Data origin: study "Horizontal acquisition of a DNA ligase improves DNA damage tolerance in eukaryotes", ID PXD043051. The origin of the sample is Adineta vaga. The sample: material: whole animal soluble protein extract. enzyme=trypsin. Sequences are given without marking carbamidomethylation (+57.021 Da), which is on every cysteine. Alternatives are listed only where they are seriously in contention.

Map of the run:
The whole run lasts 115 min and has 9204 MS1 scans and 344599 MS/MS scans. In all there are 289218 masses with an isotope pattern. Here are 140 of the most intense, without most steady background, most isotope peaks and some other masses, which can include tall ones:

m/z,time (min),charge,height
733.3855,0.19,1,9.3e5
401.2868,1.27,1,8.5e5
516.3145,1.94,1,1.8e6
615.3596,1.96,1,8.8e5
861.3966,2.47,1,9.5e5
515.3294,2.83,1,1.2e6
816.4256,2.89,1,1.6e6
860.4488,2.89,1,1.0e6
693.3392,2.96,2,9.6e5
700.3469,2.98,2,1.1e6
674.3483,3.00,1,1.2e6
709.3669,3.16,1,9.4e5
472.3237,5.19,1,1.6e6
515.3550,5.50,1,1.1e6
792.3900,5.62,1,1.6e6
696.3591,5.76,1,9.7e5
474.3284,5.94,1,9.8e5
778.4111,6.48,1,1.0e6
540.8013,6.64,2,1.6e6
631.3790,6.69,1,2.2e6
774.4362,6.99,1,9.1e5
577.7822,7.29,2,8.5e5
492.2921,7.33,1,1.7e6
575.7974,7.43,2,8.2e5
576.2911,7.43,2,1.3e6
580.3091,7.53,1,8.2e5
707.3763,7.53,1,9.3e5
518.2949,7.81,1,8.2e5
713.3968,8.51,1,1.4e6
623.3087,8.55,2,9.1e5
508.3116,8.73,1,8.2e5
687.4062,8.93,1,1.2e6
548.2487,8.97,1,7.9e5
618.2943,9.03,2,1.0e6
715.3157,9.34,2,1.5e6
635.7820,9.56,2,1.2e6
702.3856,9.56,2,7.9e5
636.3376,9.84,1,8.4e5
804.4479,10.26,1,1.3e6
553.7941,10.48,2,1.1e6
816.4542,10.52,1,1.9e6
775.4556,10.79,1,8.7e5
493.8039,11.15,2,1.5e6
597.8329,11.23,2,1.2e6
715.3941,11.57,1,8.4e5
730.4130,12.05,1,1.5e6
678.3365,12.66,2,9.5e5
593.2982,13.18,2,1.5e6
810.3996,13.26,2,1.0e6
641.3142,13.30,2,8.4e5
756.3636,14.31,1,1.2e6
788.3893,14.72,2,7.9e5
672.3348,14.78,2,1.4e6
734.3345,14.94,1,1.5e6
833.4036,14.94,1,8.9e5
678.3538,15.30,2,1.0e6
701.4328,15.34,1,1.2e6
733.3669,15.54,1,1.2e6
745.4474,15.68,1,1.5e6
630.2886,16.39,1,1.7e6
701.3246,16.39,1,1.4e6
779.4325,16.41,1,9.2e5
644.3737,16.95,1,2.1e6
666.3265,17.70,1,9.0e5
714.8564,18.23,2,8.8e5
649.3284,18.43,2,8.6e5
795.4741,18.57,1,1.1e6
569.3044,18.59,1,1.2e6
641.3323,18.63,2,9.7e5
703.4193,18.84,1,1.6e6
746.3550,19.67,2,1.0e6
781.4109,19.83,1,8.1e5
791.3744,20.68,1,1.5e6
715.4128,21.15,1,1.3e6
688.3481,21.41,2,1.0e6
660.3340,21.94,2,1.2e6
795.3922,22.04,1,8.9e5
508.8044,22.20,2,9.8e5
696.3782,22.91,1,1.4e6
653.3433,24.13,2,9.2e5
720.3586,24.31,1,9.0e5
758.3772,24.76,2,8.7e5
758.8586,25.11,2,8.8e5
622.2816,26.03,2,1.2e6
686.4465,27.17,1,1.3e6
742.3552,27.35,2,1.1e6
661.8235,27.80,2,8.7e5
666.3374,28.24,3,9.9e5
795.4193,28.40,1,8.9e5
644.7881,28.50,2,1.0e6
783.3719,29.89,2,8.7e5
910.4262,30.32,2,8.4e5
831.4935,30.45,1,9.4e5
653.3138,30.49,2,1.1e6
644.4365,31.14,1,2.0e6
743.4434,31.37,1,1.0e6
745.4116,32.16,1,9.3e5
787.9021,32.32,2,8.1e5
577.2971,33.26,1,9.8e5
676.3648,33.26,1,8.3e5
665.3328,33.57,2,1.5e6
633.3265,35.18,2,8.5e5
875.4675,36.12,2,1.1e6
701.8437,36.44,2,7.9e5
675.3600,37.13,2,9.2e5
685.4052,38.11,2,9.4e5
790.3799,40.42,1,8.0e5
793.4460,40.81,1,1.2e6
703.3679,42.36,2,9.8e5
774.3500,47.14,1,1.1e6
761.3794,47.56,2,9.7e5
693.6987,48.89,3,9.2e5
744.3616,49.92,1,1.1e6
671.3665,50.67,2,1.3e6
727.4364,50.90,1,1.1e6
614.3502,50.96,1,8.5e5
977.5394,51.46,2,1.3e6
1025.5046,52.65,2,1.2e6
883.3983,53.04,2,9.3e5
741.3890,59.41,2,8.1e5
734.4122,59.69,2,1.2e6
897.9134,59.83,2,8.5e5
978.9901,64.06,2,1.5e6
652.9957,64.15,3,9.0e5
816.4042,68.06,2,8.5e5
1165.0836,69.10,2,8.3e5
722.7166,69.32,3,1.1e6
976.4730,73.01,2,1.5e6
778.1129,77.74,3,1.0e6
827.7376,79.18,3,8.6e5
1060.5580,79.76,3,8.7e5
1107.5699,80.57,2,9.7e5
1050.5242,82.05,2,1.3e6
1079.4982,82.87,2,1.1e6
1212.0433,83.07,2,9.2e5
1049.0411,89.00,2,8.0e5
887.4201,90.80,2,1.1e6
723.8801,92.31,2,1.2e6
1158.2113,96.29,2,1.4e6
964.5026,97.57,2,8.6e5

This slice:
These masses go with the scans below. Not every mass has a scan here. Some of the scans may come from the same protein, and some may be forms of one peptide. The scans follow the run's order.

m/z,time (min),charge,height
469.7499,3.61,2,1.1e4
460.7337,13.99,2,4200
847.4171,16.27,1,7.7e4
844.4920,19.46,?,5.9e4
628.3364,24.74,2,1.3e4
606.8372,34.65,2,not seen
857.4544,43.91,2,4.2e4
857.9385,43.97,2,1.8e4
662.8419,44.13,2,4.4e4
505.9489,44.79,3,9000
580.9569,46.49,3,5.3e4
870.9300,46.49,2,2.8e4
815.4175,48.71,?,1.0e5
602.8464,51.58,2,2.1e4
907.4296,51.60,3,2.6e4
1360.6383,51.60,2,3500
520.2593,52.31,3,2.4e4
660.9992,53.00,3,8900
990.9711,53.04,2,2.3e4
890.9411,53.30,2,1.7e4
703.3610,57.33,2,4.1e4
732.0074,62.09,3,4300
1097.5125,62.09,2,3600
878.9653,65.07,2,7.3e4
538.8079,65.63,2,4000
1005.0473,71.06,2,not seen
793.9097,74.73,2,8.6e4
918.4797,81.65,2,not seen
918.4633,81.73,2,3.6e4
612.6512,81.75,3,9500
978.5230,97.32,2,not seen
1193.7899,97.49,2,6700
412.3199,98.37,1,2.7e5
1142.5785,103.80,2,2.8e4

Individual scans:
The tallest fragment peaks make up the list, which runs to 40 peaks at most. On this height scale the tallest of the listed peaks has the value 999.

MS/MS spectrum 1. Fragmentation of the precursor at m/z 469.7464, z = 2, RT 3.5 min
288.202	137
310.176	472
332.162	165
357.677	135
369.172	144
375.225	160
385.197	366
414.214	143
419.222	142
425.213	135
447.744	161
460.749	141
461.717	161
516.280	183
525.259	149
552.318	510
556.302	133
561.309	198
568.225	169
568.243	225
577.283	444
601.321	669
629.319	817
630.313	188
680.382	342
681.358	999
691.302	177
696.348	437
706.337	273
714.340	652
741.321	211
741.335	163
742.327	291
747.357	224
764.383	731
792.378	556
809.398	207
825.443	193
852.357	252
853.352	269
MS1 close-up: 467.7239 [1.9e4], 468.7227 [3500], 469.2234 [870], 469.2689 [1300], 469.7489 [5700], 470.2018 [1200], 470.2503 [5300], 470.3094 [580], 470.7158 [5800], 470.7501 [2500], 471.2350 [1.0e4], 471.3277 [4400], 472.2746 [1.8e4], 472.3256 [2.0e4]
Proposed sequence: none found

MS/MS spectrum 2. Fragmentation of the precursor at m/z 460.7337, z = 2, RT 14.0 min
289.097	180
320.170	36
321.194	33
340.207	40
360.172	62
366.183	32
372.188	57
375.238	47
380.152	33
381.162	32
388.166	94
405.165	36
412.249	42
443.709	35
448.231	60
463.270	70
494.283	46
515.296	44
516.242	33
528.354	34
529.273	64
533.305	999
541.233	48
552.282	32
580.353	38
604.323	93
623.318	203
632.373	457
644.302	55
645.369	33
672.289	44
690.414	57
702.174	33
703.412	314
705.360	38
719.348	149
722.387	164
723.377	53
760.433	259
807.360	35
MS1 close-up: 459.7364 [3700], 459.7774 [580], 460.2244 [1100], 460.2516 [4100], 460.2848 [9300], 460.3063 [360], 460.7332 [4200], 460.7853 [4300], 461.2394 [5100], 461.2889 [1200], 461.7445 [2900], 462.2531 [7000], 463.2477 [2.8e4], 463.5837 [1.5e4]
Proposed sequence: CGAVASLSR
Reliability: 99%
From: Carboxypeptidase Q (EDS130_LOCUS1901, A0A813NVR9, Adineta ricciae)
Fragment matches:
| m/z | ion |
|---|---|
| 289.097 | b3 |
| 360.172 | a4 |
| 375.238 | y3 |
| 388.166 | b4 |
| 515.296 | y5-H2O |
| 533.305 | y5 |
| 632.373 | y6 |
| 703.412 | y7 |
| 760.433 | y8 |

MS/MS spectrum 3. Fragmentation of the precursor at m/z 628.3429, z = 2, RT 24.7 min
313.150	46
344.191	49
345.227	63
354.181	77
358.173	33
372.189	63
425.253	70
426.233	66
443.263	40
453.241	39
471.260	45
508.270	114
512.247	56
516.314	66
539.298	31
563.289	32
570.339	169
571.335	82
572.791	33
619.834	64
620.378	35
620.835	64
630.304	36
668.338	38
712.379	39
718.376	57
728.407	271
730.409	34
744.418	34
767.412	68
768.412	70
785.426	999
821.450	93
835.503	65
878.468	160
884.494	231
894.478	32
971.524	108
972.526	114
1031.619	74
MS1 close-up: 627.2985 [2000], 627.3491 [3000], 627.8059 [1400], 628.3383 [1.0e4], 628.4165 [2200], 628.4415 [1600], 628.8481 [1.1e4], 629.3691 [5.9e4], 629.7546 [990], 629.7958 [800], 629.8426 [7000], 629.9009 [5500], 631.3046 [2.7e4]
Proposed sequence: LGNSVGTGPQGIR
Reliability: 99%
From: Carboxypeptidase Q (EDS130_LOCUS1901, A0A813NVR9, Adineta ricciae)
Fragment matches:
| m/z | ion |
|---|---|
| 313.150 | internal GTGP |
| 344.191 | a4 |
| 345.227 | y3 |
| 354.181 | b4-H2O |
| 358.173 | internal GNSV |
| 372.189 | b4 |
| 443.263 | a5 |
| 453.241 | b5-H2O |
| 471.260 | b5 |
| 563.289 | y12-NH3(2+) |
| 570.339 | y5 |
| 619.834 | precursor-NH3(2+) |
| 668.338 | b8-H2O |
| 728.407 | y7 |
| 767.412 | y8-H2O |
| 768.412 | y8-NH3 |
| 785.426 | y8 |
| 884.494 | y9 |
| 971.524 | y10 |
| 972.526 | y10 M+1 |

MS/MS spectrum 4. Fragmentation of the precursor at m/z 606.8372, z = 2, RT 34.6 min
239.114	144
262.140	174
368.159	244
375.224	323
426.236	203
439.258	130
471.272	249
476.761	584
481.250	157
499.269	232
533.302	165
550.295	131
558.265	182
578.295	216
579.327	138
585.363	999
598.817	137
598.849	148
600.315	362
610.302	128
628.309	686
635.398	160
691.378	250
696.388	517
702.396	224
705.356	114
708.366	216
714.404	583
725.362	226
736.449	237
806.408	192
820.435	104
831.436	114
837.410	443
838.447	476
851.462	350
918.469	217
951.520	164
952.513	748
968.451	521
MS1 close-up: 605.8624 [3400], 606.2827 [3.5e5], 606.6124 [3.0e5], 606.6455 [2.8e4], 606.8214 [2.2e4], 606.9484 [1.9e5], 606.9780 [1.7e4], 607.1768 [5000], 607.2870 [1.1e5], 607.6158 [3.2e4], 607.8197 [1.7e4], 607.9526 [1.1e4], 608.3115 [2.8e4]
Proposed sequence: FLTHEPIIDK
Reliability: 99%
From: Pescadillo homolog (EDS130_LOCUS27793, A0A814ZMW6, Adineta ricciae)
Fragment matches:
| m/z | ion |
|---|---|
| 239.114 | internal TH |
| 262.140 | y2 |
| 368.159 | internal THE |
| 375.224 | y3 |
| 426.236 | y7(2+) |
| 439.258 | internal PIID |
| 471.272 | a4 |
| 476.761 | y8(2+) |
| 481.250 | b4-H2O |
| 499.269 | b4 |
| 533.302 | y9(2+) |
| 585.363 | y5 |
| 600.315 | a5 |
| 610.302 | b5-H2O |
| 628.309 | b5 |
| 696.388 | y6-H2O |
| 714.404 | y6 |
| 725.362 | b6 |
| 820.435 | b7-H2O |
| 838.447 | b7 |
| 851.462 | y7 |
| 952.513 | y8 |

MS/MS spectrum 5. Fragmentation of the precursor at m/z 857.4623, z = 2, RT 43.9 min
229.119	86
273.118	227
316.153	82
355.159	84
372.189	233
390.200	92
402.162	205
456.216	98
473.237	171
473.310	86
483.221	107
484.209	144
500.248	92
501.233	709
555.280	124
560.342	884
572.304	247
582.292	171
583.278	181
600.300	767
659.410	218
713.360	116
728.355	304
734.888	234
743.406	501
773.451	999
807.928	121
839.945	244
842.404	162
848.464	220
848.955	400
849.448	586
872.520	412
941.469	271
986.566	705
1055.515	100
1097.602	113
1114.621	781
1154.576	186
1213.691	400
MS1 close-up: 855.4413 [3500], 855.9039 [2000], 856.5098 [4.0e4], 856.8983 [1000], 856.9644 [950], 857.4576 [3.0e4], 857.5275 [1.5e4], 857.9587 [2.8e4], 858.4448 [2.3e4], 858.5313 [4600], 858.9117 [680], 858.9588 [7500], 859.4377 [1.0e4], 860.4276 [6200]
Proposed sequence: VESGQVQNVNVSNIVK
Reliability: 99%
From: Pescadillo homolog (EDS130_LOCUS27793, A0A814ZMW6, Adineta ricciae)
Fragment matches:
| m/z | ion |
|---|---|
| 229.119 | b2 |
| 273.118 | internal SGQ |
| 316.153 | b3 |
| 355.159 | b4-H2O |
| 372.189 | internal SGQV |
| 402.162 | internal ESGQ |
| 473.237 | a5 |
| 473.310 | y4 |
| 483.221 | b5-H2O |
| 484.209 | b5-NH3 |
| 501.233 | b5 |
| 560.342 | y5 |
| 572.304 | a6 |
| 582.292 | b6-H2O |
| 583.278 | b6-NH3 |
| 600.300 | b6 |
| 659.410 | y6 |
| 728.355 | b7 |
| 734.888 | y14-NH3(2+) |
| 743.406 | y14(2+) |
| 773.451 | y7 |
| 807.928 | y15(2+) |
| 842.404 | b8 |
| 848.464 | precursor-H2O(2+) |
| 848.955 | precursor-NH3(2+) |
| 872.520 | y8 |
| 941.469 | b9 |
| 986.566 | y9 |
| 1055.515 | b10 |
| 1097.602 | y10-NH3 |
| 1114.621 | y10 |
| 1154.576 | b11 |
| 1213.691 | y11 |

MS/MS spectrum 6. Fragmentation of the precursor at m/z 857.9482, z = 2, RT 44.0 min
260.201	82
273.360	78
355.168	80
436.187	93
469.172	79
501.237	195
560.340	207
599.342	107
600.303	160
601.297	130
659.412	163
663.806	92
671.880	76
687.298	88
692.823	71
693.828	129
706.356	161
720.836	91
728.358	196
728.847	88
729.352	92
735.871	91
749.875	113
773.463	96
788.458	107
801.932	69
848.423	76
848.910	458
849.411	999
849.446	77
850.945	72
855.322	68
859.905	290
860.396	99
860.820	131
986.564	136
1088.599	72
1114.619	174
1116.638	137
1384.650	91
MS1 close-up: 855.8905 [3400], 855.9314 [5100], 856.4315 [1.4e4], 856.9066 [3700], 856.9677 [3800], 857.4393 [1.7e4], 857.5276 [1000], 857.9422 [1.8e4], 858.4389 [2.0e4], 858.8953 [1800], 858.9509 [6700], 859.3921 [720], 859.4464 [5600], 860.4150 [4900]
Proposed sequence: VESGQVQNVNVSNIVK as its M+1 isotope
Reliability: 75%
Other possibilities: VESGQVQ[Deamidated]NVNVSNIVK (prob. 5%)
From: Pescadillo homolog (EDS130_LOCUS27793, A0A814ZMW6, Adineta ricciae), if the peptide is right
Fragment matches, assuming the first:
| m/z | ion |
|---|---|
| 355.168 | b4-H2O |
| 501.237 | b5 |
| 560.340 | y5 |
| 600.303 | b6 |
| 659.412 | y6 |
| 728.358 | b7 |
| 773.463 | y7 |
| 986.564 | y9 |
| 1114.619 | y10 |

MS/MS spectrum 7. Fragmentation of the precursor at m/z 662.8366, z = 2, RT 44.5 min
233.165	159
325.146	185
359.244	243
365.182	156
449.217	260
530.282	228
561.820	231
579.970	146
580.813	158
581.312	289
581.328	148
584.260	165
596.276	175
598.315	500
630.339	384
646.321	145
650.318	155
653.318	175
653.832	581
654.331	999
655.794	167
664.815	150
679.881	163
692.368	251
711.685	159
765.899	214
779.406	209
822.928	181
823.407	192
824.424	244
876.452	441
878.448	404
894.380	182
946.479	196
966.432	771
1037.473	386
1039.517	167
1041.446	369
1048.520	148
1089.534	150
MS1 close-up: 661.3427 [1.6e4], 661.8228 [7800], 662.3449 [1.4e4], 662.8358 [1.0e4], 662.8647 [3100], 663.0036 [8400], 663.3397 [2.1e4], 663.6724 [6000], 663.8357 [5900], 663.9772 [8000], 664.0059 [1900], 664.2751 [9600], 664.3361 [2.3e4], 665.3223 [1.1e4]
Proposed sequence: ERYPSFADALR
Reliability: 99%
From: Pescadillo homolog (EDS130_LOCUS27793, A0A814ZMW6, Adineta ricciae)
Fragment matches:
| m/z | ion |
|---|---|
| 359.244 | y3 |
| 449.217 | b3 |
| 598.315 | y10(2+) |
| 653.832 | precursor-H2O(2+) |
| 654.331 | precursor-NH3(2+) |
| 692.368 | y6 |
| 779.406 | y7 |
| 876.452 | y8 |
| 966.432 | b8 |
| 1037.473 | b9 |
| 1039.517 | y9 |

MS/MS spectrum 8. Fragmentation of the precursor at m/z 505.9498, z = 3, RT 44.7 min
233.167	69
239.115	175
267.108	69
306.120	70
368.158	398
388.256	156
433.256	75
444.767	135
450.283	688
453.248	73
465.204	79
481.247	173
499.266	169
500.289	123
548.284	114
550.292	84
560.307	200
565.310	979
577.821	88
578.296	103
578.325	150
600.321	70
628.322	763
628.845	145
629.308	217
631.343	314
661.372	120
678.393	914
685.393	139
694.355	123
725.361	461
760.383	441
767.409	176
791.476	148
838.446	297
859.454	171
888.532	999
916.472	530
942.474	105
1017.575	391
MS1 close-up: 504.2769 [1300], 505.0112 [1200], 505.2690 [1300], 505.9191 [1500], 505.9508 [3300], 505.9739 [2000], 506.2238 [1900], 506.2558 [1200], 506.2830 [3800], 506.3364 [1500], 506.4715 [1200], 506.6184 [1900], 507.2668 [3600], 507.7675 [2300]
Compared with scan 4, the neutral mass is about 303.17 Da heavier. The peaks in common include that scan's b4, b6 and b7. Shifted by that mass, divided by the ion's charge: that scan's y2 to 565.310 (y4 here), y3 to 678.393 (y5 here), y5 to 888.532 (y7 here), y6 to 1017.575 (y8 here), y7(2+) to 577.821 (y9(2+) here).
Proposed sequence: FLTHEPIIDKFR
Reliability: 99%
From: Pescadillo homolog (EDS130_LOCUS27793, A0A814ZMW6, Adineta ricciae)
Fragment matches:
| m/z | ion |
|---|---|
| 233.167 | a2 |
| 239.115 | internal TH |
| 267.108 | internal HE |
| 368.158 | internal THE |
| 433.256 | y3-NH3 |
| 444.767 | y7(2+) |
| 450.283 | y3 |
| 499.266 | b4 |
| 500.289 | y8-H2O(2+) |
| 548.284 | y4-NH3 |
| 565.310 | y4 |
| 577.821 | y9(2+) |
| 661.372 | y5-NH3 |
| 678.393 | y5 |
| 725.361 | b6 |
| 791.476 | y6 |
| 838.446 | b7 |
| 888.532 | y7 |
| 1017.575 | y8 |

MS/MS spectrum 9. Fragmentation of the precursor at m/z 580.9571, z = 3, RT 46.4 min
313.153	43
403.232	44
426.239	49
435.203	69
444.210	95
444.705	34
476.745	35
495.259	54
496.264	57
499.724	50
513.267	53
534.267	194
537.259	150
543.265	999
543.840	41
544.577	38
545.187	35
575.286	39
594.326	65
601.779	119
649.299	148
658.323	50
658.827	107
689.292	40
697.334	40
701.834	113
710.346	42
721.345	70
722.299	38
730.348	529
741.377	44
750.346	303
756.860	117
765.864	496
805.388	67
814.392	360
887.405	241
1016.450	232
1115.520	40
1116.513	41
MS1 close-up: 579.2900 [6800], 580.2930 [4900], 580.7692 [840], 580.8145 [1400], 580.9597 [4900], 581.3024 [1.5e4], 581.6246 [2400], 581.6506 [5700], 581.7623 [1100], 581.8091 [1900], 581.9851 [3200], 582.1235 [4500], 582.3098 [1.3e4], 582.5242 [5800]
Proposed sequence: unknown

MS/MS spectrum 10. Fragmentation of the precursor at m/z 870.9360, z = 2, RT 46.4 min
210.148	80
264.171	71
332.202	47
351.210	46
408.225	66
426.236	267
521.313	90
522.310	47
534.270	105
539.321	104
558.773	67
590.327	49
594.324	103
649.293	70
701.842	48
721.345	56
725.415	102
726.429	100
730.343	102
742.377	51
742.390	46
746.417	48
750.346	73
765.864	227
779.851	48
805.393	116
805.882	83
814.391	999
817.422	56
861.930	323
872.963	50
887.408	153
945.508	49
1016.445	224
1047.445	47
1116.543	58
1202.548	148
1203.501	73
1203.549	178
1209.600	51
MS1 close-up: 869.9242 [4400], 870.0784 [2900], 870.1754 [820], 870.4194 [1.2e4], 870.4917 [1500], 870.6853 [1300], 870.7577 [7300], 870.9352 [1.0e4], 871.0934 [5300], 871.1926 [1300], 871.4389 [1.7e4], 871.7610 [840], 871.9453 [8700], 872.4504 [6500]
Proposed sequence: none found

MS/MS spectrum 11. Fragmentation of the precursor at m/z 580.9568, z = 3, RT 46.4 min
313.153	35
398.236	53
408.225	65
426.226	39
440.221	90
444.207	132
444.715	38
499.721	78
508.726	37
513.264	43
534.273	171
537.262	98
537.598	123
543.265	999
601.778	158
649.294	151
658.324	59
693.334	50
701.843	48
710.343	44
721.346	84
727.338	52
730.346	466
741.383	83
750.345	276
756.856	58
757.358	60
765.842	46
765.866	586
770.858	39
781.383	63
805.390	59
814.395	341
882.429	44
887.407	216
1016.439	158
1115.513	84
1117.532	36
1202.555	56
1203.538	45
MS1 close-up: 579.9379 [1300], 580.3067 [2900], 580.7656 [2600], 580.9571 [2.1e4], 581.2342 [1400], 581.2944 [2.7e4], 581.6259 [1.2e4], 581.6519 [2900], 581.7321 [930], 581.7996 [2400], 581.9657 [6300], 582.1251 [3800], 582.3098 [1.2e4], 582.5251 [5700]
Proposed sequence: no reliable match

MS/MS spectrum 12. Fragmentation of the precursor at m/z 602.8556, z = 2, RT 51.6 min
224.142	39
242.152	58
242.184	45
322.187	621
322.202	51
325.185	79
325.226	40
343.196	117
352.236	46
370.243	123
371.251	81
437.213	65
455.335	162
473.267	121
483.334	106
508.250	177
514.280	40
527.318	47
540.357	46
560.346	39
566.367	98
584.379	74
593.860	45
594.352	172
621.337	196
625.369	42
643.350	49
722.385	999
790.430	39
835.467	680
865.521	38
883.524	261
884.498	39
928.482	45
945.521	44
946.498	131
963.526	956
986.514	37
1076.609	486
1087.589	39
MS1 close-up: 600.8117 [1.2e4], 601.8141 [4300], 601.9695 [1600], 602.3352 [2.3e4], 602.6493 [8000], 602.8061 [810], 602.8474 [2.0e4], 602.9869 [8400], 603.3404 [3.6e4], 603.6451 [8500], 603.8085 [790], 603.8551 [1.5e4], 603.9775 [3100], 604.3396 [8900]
Proposed sequence: KLQLTLADFR
Reliability: 99%
From: Pescadillo homolog (EDS130_LOCUS27793, A0A814ZMW6, Adineta ricciae)
Fragment matches:
| m/z | ion |
|---|---|
| 242.152 | internal LQ |
| 242.184 | b2 |
| 322.187 | y2 |
| 325.185 | internal QLT-H2O |
| 343.196 | internal QLT |
| 352.236 | b3-H2O |
| 370.243 | b3 |
| 437.213 | y3 |
| 508.250 | y4 |
| 566.367 | b5-H2O |
| 584.379 | b5 |
| 621.337 | y5 |
| 722.385 | y6 |
| 835.467 | y7 |
| 865.521 | b8-H2O |
| 883.524 | b8 |
| 945.521 | y8-H2O |
| 946.498 | y8-NH3 |
| 963.526 | y8 |
| 1076.609 | y9 |

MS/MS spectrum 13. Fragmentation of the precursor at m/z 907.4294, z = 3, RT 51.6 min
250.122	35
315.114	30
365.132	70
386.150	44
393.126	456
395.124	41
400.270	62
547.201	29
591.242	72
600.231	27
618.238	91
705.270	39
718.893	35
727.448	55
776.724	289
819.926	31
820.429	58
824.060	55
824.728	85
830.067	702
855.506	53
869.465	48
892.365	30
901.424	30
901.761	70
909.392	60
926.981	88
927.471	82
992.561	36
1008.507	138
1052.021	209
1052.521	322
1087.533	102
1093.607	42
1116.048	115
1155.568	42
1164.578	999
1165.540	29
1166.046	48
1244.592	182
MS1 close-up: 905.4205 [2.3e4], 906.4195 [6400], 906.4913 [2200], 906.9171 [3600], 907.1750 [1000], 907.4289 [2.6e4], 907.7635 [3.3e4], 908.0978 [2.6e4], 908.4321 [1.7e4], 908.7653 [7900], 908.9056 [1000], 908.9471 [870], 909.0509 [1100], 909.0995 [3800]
Proposed sequence: TMCPGATYDVSDESITHQLVDRPK
Reliability: 90%
From: Pescadillo homolog (EDS130_LOCUS27793, A0A814ZMW6, Adineta ricciae)
Fragment matches:
| m/z | ion |
|---|---|
| 315.114 | internal CPG |
| 365.132 | a3 |
| 386.150 | internal CPGA |
| 393.126 | b3 |
| 400.270 | y3 |
| 547.201 | b5 |
| 600.231 | b6-H2O |
| 618.238 | b6 |
| 727.448 | y6 |
| 776.724 | y21(3+) |
| 830.067 | y22(3+) |
| 855.506 | y7 |
| 901.424 | precursor-H2O(3+) |
| 901.761 | precursor-H2O(3+) M+1 |
| 992.561 | y8 |
| 1052.021 | y18(2+) |
| 1052.521 | y18(2+) M+1 |
| 1087.533 | y19(2+) |
| 1093.607 | y9 |
| 1116.048 | y20(2+) |
| 1155.568 | y21-H2O(2+) |
| 1164.578 | y21(2+) |
| 1244.592 | y22(2+) |

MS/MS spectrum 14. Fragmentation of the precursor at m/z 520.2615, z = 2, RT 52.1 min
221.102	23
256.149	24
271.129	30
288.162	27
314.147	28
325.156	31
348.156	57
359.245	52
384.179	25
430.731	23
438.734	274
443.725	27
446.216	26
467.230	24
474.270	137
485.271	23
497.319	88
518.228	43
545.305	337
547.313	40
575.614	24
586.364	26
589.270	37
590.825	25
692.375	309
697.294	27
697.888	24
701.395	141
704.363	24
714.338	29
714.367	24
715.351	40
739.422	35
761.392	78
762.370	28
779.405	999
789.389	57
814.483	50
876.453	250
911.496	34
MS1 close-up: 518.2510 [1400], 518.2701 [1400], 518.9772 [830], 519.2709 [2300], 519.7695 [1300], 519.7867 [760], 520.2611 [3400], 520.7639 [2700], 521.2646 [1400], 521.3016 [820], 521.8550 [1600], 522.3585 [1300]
Against scan 7, this peptide measures about 285.15 Da lighter. The peaks in common include scan 7's y3, y6, y7 and y8.
Proposed sequence: YPSFADALR
Reliability: 99%
From: Pescadillo homolog (EDS130_LOCUS27793, A0A814ZMW6, Adineta ricciae)
Fragment matches:
| m/z | ion |
|---|---|
| 348.156 | b3 |
| 359.245 | y3 |
| 438.734 | y8(2+) |
| 474.270 | y4 |
| 518.228 | internal PSFAD |
| 545.305 | y5 |
| 692.375 | y6 |
| 761.392 | y7-H2O |
| 779.405 | y7 |
| 876.453 | y8 |

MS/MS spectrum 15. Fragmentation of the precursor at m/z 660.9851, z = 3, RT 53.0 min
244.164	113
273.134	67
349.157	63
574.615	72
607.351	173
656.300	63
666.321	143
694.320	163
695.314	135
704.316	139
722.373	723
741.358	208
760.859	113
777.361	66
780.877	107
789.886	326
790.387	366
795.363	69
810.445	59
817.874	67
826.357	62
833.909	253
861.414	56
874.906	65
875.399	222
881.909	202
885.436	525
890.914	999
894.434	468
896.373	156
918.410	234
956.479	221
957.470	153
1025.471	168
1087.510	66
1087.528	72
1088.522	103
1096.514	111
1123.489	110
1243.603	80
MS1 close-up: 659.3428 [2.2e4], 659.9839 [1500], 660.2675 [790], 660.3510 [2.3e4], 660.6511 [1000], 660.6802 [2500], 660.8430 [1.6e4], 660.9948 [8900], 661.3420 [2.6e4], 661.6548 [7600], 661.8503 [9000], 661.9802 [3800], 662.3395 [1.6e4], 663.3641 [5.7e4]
Proposed sequence: SIDSPHTGVMAYDLSYPK
Reliability: 99%
From: Carboxypeptidase Q (EDS130_LOCUS1901, A0A813NVR9, Adineta ricciae)
Fragment matches:
| m/z | ion |
|---|---|
| 244.164 | y2 |
| 607.351 | y5 |
| 722.373 | y6 |
| 741.358 | y13(2+) |
| 777.361 | b8-H2O |
| 780.877 | y14-H2O(2+) |
| 789.886 | y14(2+) |
| 790.387 | y14(2+) M+1 |
| 795.363 | b8 |
| 881.909 | y16-H2O(2+) |
| 885.436 | y7 |
| 890.914 | y16(2+) |
| 894.434 | b9 |
| 956.479 | y8 |
| 1025.471 | b10 |
| 1087.510 | y9 |
| 1096.514 | b11 |
| 1243.603 | y11 |

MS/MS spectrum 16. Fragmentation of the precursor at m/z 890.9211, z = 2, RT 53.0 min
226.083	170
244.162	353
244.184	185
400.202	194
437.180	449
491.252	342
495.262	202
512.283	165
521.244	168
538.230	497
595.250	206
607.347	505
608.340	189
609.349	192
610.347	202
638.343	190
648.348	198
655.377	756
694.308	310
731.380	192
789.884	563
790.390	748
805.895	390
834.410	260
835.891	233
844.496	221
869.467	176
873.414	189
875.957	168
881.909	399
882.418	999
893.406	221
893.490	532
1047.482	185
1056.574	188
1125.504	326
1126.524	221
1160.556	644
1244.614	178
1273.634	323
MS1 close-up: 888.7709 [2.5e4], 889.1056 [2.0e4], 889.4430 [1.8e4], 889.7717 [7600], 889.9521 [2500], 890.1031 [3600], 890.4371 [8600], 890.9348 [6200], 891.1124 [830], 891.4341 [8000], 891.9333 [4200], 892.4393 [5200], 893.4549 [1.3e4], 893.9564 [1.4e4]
Relative to scan 15, the neutral mass is about 200.11 Da lighter. The peaks in common include that scan's y2, y5 and y14(2+). Moved by the same mass: scan 15's b8 to 595.250 (b6 here).
Proposed sequence: DSPHTGVMAYDLSYPK
Reliability: 70%
From: Carboxypeptidase Q (EDS130_LOCUS1901, A0A813NVR9, Adineta ricciae), if the peptide is right
Fragment matches:
| m/z | ion |
|---|---|
| 244.162 | y2 |
| 437.180 | b4 |
| 538.230 | b5 |
| 595.250 | b6 |
| 607.347 | y5 |
| 694.308 | b7 |
| 789.884 | y14(2+) |
| 790.390 | y14(2+) M+1 |
| 881.909 | precursor-H2O(2+) |
| 882.418 | precursor-NH3(2+) |

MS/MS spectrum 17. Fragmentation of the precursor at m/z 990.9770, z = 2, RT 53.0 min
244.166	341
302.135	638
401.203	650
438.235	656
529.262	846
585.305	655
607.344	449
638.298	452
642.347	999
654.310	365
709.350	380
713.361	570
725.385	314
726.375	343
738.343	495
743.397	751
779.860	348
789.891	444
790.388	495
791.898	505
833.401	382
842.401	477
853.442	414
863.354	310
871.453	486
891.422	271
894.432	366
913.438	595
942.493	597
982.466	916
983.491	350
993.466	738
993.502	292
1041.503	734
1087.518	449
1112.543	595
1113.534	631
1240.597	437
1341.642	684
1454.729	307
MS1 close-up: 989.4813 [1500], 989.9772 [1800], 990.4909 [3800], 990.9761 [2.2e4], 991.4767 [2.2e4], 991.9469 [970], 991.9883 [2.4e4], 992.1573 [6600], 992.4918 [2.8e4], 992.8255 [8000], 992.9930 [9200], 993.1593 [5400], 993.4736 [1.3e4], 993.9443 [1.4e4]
The same neutral mass as scan 15, at another charge and at about the same time. Recurring here: scan 15's b9, y2, y5, y9 and y14(2+).
Proposed sequence: SIDSPHTGVMAYDLSYPK
Reliability: 90%
From: Carboxypeptidase Q (EDS130_LOCUS1901, A0A813NVR9, Adineta ricciae)
Fragment matches:
| m/z | ion |
|---|---|
| 244.166 | y2 |
| 607.344 | y5 |
| 738.343 | b7 |
| 789.891 | y14(2+) |
| 790.388 | y14(2+) M+1 |
| 833.401 | y15(2+) |
| 894.432 | b9 |
| 982.466 | precursor-NH3(2+) |
| 1087.518 | y9 |

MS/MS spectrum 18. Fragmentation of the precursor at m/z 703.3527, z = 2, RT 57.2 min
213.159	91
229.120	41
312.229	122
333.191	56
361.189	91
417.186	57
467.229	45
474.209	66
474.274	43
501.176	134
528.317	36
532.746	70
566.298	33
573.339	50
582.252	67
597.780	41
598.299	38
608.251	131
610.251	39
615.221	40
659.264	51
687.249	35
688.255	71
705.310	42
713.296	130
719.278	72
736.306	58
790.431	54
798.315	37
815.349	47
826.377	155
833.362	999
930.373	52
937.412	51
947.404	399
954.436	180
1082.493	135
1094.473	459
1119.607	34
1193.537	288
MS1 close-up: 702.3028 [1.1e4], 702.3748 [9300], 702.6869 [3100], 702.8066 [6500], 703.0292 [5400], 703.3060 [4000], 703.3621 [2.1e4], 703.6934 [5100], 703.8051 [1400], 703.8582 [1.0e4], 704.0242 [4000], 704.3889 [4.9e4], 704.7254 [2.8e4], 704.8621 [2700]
Proposed sequence: IVVFNPQCDWK
Reliability: 99%
From: Carboxypeptidase Q (EDS130_LOCUS1901, A0A813NVR9, Adineta ricciae)
Fragment matches:
| m/z | ion |
|---|---|
| 213.159 | b2 |
| 312.229 | b3 |
| 333.191 | y2 |
| 361.189 | internal VFN |
| 417.186 | y6(2+) |
| 474.209 | y7(2+) |
| 501.176 | internal PQCD |
| 573.339 | b5 |
| 608.251 | y4 |
| 719.278 | y5-NH3 |
| 736.306 | y5 |
| 815.349 | y6-H2O |
| 833.362 | y6 |
| 930.373 | y7-NH3 |
| 947.404 | y7 |
| 1094.473 | y8 |
| 1193.537 | y9 |

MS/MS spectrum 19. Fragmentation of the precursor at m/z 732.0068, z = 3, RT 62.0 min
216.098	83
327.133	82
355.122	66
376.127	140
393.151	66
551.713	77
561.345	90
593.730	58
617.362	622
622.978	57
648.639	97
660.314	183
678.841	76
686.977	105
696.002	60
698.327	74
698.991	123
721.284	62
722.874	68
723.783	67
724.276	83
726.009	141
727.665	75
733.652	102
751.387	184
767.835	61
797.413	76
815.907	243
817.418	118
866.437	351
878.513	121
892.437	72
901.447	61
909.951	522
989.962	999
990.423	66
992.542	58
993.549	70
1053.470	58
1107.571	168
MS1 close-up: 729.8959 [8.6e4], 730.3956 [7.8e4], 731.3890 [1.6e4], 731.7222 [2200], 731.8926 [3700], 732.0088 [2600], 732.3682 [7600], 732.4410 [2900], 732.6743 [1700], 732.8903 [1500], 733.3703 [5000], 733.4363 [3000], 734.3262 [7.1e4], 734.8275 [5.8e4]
Proposed sequence: TNCSTEGSHIDDFLGSVNLK
Reliability: 90%
From: BAI1-associated protein 3 (EDS130_LOCUS37511, A0A815YEQ4, Adineta ricciae)
Fragment matches:
| m/z | ion |
|---|---|
| 216.098 | b2 |
| 376.127 | b3 |
| 617.362 | y6 |
| 660.314 | y18(3+) |
| 698.327 | y19(3+) |
| 722.874 | y13(2+) |
| 723.783 | b13-H2O(2+) |
| 724.276 | b13-NH3(2+) |
| 726.009 | precursor-H2O(3+) |
| 751.387 | y14(2+) |
| 815.907 | y15(2+) |
| 866.437 | y16(2+) |
| 909.951 | y17(2+) |
| 989.962 | y18(2+) |
| 992.542 | y9 |
| 993.549 | y9 M+1 |
| 1107.571 | y10 |

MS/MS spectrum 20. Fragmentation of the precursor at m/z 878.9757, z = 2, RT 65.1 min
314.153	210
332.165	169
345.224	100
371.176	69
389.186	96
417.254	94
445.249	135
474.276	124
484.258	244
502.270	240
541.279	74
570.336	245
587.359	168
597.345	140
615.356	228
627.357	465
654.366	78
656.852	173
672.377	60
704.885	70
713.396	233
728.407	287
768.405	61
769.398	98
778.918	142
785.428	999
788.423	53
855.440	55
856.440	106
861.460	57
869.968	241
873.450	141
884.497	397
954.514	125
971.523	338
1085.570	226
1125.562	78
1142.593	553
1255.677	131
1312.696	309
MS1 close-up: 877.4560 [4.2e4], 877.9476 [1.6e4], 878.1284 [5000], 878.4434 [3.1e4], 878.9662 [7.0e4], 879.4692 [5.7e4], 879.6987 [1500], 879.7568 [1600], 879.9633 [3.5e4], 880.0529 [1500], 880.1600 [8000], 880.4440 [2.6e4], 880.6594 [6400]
Compared with scan 3, this peptide measures about 501.27 Da heavier. Shared peaks include scan 3's y3, y5, y7, y8, y9 and y10. Moved by the same mass: scan 3's b4 to 873.450 (b9 here).
Proposed sequence: LSMLGLGNSVGTGPQGIR
Reliability: 99%
From: Carboxypeptidase Q (EDS130_LOCUS1901, A0A813NVR9, Adineta ricciae)
Fragment matches:
| m/z | ion |
|---|---|
| 314.153 | b3-H2O |
| 332.165 | b3 |
| 345.224 | y3 |
| 389.186 | internal SMLG |
| 417.254 | a4 |
| 445.249 | b4 |
| 474.276 | a5 |
| 484.258 | b5-H2O |
| 502.270 | b5 |
| 570.336 | y5 |
| 587.359 | a6 |
| 597.345 | b6-H2O |
| 615.356 | b6 |
| 627.357 | y6 |
| 654.366 | b7-H2O |
| 656.852 | y14(2+) |
| 672.377 | b7 |
| 704.885 | y15-NH3(2+) |
| 713.396 | y15(2+) |
| 728.407 | y7 |
| 768.405 | b8-H2O |
| 769.398 | b8-NH3 |
| 778.918 | y16(2+) |
| 785.428 | y8 |
| 855.440 | b9-H2O |
| 869.968 | precursor-H2O(2+) |
| 873.450 | b9 |
| 884.497 | y9 |
| 954.514 | b10-H2O |
| 971.523 | y10 |
| 1085.570 | y11 |
| 1125.562 | y12-NH3 |
| 1142.593 | y12 |
| 1255.677 | y13 |
| 1312.696 | y14 |

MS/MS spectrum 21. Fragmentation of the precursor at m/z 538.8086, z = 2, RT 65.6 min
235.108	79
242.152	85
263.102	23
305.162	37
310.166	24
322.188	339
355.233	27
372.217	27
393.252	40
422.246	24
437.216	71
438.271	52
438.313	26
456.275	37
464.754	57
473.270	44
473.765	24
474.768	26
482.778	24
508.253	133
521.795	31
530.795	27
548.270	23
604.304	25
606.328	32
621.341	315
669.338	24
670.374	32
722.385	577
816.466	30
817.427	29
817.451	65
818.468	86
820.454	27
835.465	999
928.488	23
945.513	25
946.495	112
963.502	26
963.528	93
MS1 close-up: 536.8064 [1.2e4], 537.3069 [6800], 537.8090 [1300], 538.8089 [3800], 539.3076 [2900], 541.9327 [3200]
Compared with scan 12, the neutral mass is about 128.09 Da lighter. Recurring here: that scan's y2, y3, y4, y5, y6, y7 and y8. Shifted by that mass: scan 12's b3 to 242.152 (b2 here), b5 to 456.275 (b4 here).
Proposed sequence: LQLTLADFR
Reliability: 99%
From: Pescadillo homolog (EDS130_LOCUS27793, A0A814ZMW6, Adineta ricciae)
Fragment matches:
| m/z | ion |
|---|---|
| 235.108 | internal DF-CO |
| 242.152 | b2 |
| 263.102 | internal DF |
| 305.162 | y2-NH3 |
| 322.188 | y2 |
| 355.233 | b3 |
| 437.216 | y3 |
| 438.271 | b4-H2O |
| 456.275 | b4 |
| 473.270 | y8-H2O(2+) |
| 508.253 | y4 |
| 604.304 | y5-NH3 |
| 621.341 | y5 |
| 722.385 | y6 |
| 817.451 | y7-H2O |
| 835.465 | y7 |
| 945.513 | y8-H2O |
| 946.495 | y8-NH3 |
| 963.528 | y8 |

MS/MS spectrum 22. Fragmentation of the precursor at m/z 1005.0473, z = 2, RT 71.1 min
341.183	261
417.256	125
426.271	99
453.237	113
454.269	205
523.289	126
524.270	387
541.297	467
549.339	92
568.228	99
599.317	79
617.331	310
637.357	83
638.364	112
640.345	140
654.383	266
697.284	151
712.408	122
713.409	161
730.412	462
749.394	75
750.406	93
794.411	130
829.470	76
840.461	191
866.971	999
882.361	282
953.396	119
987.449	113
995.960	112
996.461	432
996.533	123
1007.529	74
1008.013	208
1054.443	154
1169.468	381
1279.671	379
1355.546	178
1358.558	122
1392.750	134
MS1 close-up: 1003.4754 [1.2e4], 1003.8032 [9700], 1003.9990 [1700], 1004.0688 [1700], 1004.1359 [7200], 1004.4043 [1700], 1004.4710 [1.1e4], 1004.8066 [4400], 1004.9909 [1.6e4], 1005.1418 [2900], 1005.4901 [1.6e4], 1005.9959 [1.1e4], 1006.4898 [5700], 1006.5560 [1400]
Proposed sequence: YLPGSVLPPHLSPFVEEK
Reliability: 60%
From: Pescadillo homolog (EDS130_LOCUS27793, A0A814ZMW6, Adineta ricciae), if the peptide is right
Fragment matches:
| m/z | ion |
|---|---|
| 341.183 | internal PGSV |
| 454.269 | internal PGSVL |
| 599.317 | b6-H2O |
| 617.331 | b6 |
| 640.345 | y11(2+) |
| 712.408 | b7-H2O |
| 730.412 | b7 |
| 866.971 | y16(2+) |
| 996.533 | precursor-NH3(2+) |
| 1279.671 | y11 |
| 1392.750 | y12 |

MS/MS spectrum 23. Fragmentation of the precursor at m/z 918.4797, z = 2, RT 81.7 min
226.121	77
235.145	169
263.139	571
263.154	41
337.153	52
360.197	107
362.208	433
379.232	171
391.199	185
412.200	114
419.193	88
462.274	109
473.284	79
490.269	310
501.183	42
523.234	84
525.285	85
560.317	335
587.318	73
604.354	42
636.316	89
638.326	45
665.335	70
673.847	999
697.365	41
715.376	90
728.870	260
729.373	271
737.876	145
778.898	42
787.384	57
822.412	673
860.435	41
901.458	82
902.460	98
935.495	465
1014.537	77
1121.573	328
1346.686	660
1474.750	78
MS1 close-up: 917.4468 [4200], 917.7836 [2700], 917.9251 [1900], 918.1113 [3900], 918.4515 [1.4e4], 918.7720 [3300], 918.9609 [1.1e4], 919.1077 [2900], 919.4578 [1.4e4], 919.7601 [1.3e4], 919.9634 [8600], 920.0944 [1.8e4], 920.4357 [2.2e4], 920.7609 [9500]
Proposed sequence: unassigned

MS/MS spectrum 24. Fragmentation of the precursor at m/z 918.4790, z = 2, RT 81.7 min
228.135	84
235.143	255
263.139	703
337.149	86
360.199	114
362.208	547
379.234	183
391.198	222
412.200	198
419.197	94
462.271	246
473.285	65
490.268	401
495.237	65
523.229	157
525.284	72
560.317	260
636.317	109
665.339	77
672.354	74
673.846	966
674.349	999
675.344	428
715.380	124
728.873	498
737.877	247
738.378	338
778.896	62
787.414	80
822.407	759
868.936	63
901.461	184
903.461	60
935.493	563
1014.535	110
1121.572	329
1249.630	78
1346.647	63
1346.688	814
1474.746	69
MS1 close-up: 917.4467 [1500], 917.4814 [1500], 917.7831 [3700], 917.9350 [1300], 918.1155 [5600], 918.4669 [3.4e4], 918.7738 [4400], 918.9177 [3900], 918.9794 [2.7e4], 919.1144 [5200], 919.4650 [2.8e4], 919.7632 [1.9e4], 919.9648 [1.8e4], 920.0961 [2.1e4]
Proposed sequence: no confident match

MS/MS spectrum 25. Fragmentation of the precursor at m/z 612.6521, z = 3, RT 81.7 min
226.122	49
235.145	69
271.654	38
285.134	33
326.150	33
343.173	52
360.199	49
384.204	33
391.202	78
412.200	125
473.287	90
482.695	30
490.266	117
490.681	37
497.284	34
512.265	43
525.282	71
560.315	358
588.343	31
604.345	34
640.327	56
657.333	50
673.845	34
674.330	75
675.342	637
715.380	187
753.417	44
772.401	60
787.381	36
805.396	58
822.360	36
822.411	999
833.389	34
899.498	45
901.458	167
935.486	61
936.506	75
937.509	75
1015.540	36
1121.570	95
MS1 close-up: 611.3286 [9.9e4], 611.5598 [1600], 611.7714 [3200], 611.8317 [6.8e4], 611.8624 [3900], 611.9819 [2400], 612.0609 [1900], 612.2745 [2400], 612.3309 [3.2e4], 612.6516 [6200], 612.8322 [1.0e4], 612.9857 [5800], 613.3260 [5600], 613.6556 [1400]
Proposed sequence: none found

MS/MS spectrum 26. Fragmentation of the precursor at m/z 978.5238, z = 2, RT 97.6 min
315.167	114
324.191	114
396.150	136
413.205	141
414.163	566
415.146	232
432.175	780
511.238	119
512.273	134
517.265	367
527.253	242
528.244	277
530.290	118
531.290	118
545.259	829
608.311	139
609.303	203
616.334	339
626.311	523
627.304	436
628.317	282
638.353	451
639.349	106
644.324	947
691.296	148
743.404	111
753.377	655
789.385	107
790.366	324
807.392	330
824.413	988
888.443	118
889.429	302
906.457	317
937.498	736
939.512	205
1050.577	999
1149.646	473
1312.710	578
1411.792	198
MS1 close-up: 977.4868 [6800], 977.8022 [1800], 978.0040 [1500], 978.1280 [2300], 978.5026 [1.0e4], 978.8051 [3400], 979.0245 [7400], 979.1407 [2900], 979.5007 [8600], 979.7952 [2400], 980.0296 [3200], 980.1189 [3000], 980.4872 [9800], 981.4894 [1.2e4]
Proposed sequence: NTSELVYVIIADAYSAVK
Reliability: 99%
From: BAI1-associated protein 3 (EDS130_LOCUS37511, A0A815YEQ4, Adineta ricciae)
Fragment matches:
| m/z | ion |
|---|---|
| 414.163 | b4-H2O |
| 415.146 | b4-NH3 |
| 432.175 | b4 |
| 517.265 | a5 |
| 527.253 | b5-H2O |
| 545.259 | b5 |
| 616.334 | a6 |
| 626.311 | b6-H2O |
| 627.304 | b6-NH3 |
| 638.353 | y6 |
| 644.324 | b6 |
| 753.377 | y7 |
| 789.385 | b7-H2O |
| 790.366 | b7-NH3 |
| 807.392 | b7 |
| 824.413 | y8 |
| 888.443 | b8-H2O |
| 889.429 | b8-NH3 |
| 906.457 | b8 |
| 937.498 | y9 |
| 1050.577 | y10 |
| 1149.646 | y11 |
| 1312.710 | y12 |
| 1411.792 | y13 |

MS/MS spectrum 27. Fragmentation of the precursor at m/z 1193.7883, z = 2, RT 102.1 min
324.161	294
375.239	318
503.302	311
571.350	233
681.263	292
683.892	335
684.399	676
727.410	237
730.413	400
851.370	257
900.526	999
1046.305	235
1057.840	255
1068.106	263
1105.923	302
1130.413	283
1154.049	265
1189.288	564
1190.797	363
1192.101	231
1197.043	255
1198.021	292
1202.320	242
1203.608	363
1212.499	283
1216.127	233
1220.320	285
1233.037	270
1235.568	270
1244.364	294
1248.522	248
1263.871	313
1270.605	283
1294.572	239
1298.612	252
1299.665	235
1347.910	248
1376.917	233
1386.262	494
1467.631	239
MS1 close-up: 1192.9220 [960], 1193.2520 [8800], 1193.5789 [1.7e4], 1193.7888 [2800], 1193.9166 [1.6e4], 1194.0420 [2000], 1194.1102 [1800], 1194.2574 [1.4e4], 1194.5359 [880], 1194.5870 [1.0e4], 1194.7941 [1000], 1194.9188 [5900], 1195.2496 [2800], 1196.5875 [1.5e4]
Proposed sequence: unassigned

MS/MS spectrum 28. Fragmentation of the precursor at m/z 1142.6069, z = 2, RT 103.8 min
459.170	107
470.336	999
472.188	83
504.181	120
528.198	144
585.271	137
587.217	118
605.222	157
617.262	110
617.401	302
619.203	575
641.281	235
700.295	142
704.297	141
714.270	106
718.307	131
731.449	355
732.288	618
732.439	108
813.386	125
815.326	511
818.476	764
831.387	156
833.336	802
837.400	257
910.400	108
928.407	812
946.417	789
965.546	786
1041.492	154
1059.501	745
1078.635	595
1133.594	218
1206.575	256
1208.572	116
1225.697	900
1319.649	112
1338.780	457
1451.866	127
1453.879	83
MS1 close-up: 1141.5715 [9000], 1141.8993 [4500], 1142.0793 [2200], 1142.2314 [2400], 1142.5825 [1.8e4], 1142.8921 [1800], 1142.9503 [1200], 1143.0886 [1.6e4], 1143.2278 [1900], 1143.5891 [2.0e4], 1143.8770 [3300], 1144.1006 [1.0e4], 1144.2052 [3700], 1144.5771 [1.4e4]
Proposed sequence: unknown

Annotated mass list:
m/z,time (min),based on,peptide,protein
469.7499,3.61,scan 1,unlabelled,-
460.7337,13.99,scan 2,CGAVASLSR,Carboxypeptidase Q (A0A813NVR9)
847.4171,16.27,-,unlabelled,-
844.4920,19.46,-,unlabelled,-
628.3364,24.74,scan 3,LGNSVGTGPQGIR,Carboxypeptidase Q (A0A813NVR9)
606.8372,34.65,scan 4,FLTHEPIIDK,Pescadillo homolog (A0A814ZMW6)
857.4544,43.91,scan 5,VESGQVQNVNVSNIVK,Pescadillo homolog (A0A814ZMW6)
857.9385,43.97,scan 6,VESGQVQNVNVSNIVK as its M+1 isotope (uncertain),"Pescadillo homolog (A0A814ZMW6), if the peptide is right"
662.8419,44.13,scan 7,ERYPSFADALR,Pescadillo homolog (A0A814ZMW6)
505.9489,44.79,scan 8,FLTHEPIIDKFR,Pescadillo homolog (A0A814ZMW6)
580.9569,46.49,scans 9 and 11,unlabelled,-
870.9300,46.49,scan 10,unlabelled,-
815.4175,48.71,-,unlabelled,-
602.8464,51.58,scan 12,KLQLTLADFR,Pescadillo homolog (A0A814ZMW6)
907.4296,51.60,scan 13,TMCPGATYDVSDESITHQLVDRPK,Pescadillo homolog (A0A814ZMW6)
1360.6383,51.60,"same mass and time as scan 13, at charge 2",TMCPGATYDVSDESITHQLVDRPK,Pescadillo homolog (A0A814ZMW6)
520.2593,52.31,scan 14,YPSFADALR,Pescadillo homolog (A0A814ZMW6)
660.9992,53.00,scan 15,SIDSPHTGVMAYDLSYPK,Carboxypeptidase Q (A0A813NVR9)
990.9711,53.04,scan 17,SIDSPHTGVMAYDLSYPK,Carboxypeptidase Q (A0A813NVR9)
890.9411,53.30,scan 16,DSPHTGVMAYDLSYPK (uncertain),"Carboxypeptidase Q (A0A813NVR9), if the peptide is right"
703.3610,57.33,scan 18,IVVFNPQCDWK,Carboxypeptidase Q (A0A813NVR9)
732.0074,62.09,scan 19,TNCSTEGSHIDDFLGSVNLK,BAI1-associated protein 3 (A0A815YEQ4)
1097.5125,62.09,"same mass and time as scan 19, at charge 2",TNCSTEGSHIDDFLGSVNLK,BAI1-associated protein 3 (A0A815YEQ4)
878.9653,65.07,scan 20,LSMLGLGNSVGTGPQGIR,Carboxypeptidase Q (A0A813NVR9)
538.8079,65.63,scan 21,LQLTLADFR,Pescadillo homolog (A0A814ZMW6)
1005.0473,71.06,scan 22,YLPGSVLPPHLSPFVEEK (uncertain),"Pescadillo homolog (A0A814ZMW6), if the peptide is right"
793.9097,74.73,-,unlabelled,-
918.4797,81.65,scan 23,unlabelled,-
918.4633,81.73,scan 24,unlabelled,-
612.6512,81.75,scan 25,unlabelled,-
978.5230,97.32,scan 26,NTSELVYVIIADAYSAVK,BAI1-associated protein 3 (A0A815YEQ4)
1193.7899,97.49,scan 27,unlabelled,-
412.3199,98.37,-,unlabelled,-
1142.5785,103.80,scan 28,unlabelled,-

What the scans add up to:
- Scans 2, 3, 15, 17, 18 and 20: 5 peptides of Carboxypeptidase Q (EDS130_LOCUS1901, A0A813NVR9, Adineta ricciae). These scans cover residues 113-130, 153-163, 187-195 and 201-218 of its 461 residues. Scan 16 may belong here too.
- Scans 4, 5, 7, 8, 12, 13, 14 and 21: 8 peptides of Pescadillo homolog (EDS130_LOCUS27793, A0A814ZMW6, Adineta ricciae). These scans cover residues 25-34, 71-82, 121-131, 355-378 and 496-511 of its 576 residues. Scans 6 and 22 may belong here too.
- Scans 19 and 26: 2 peptides of BAI1-associated protein 3 (EDS130_LOCUS37511, A0A815YEQ4, Adineta ricciae). These scans cover residues 314-333 and 577-594 of its 1232 residues.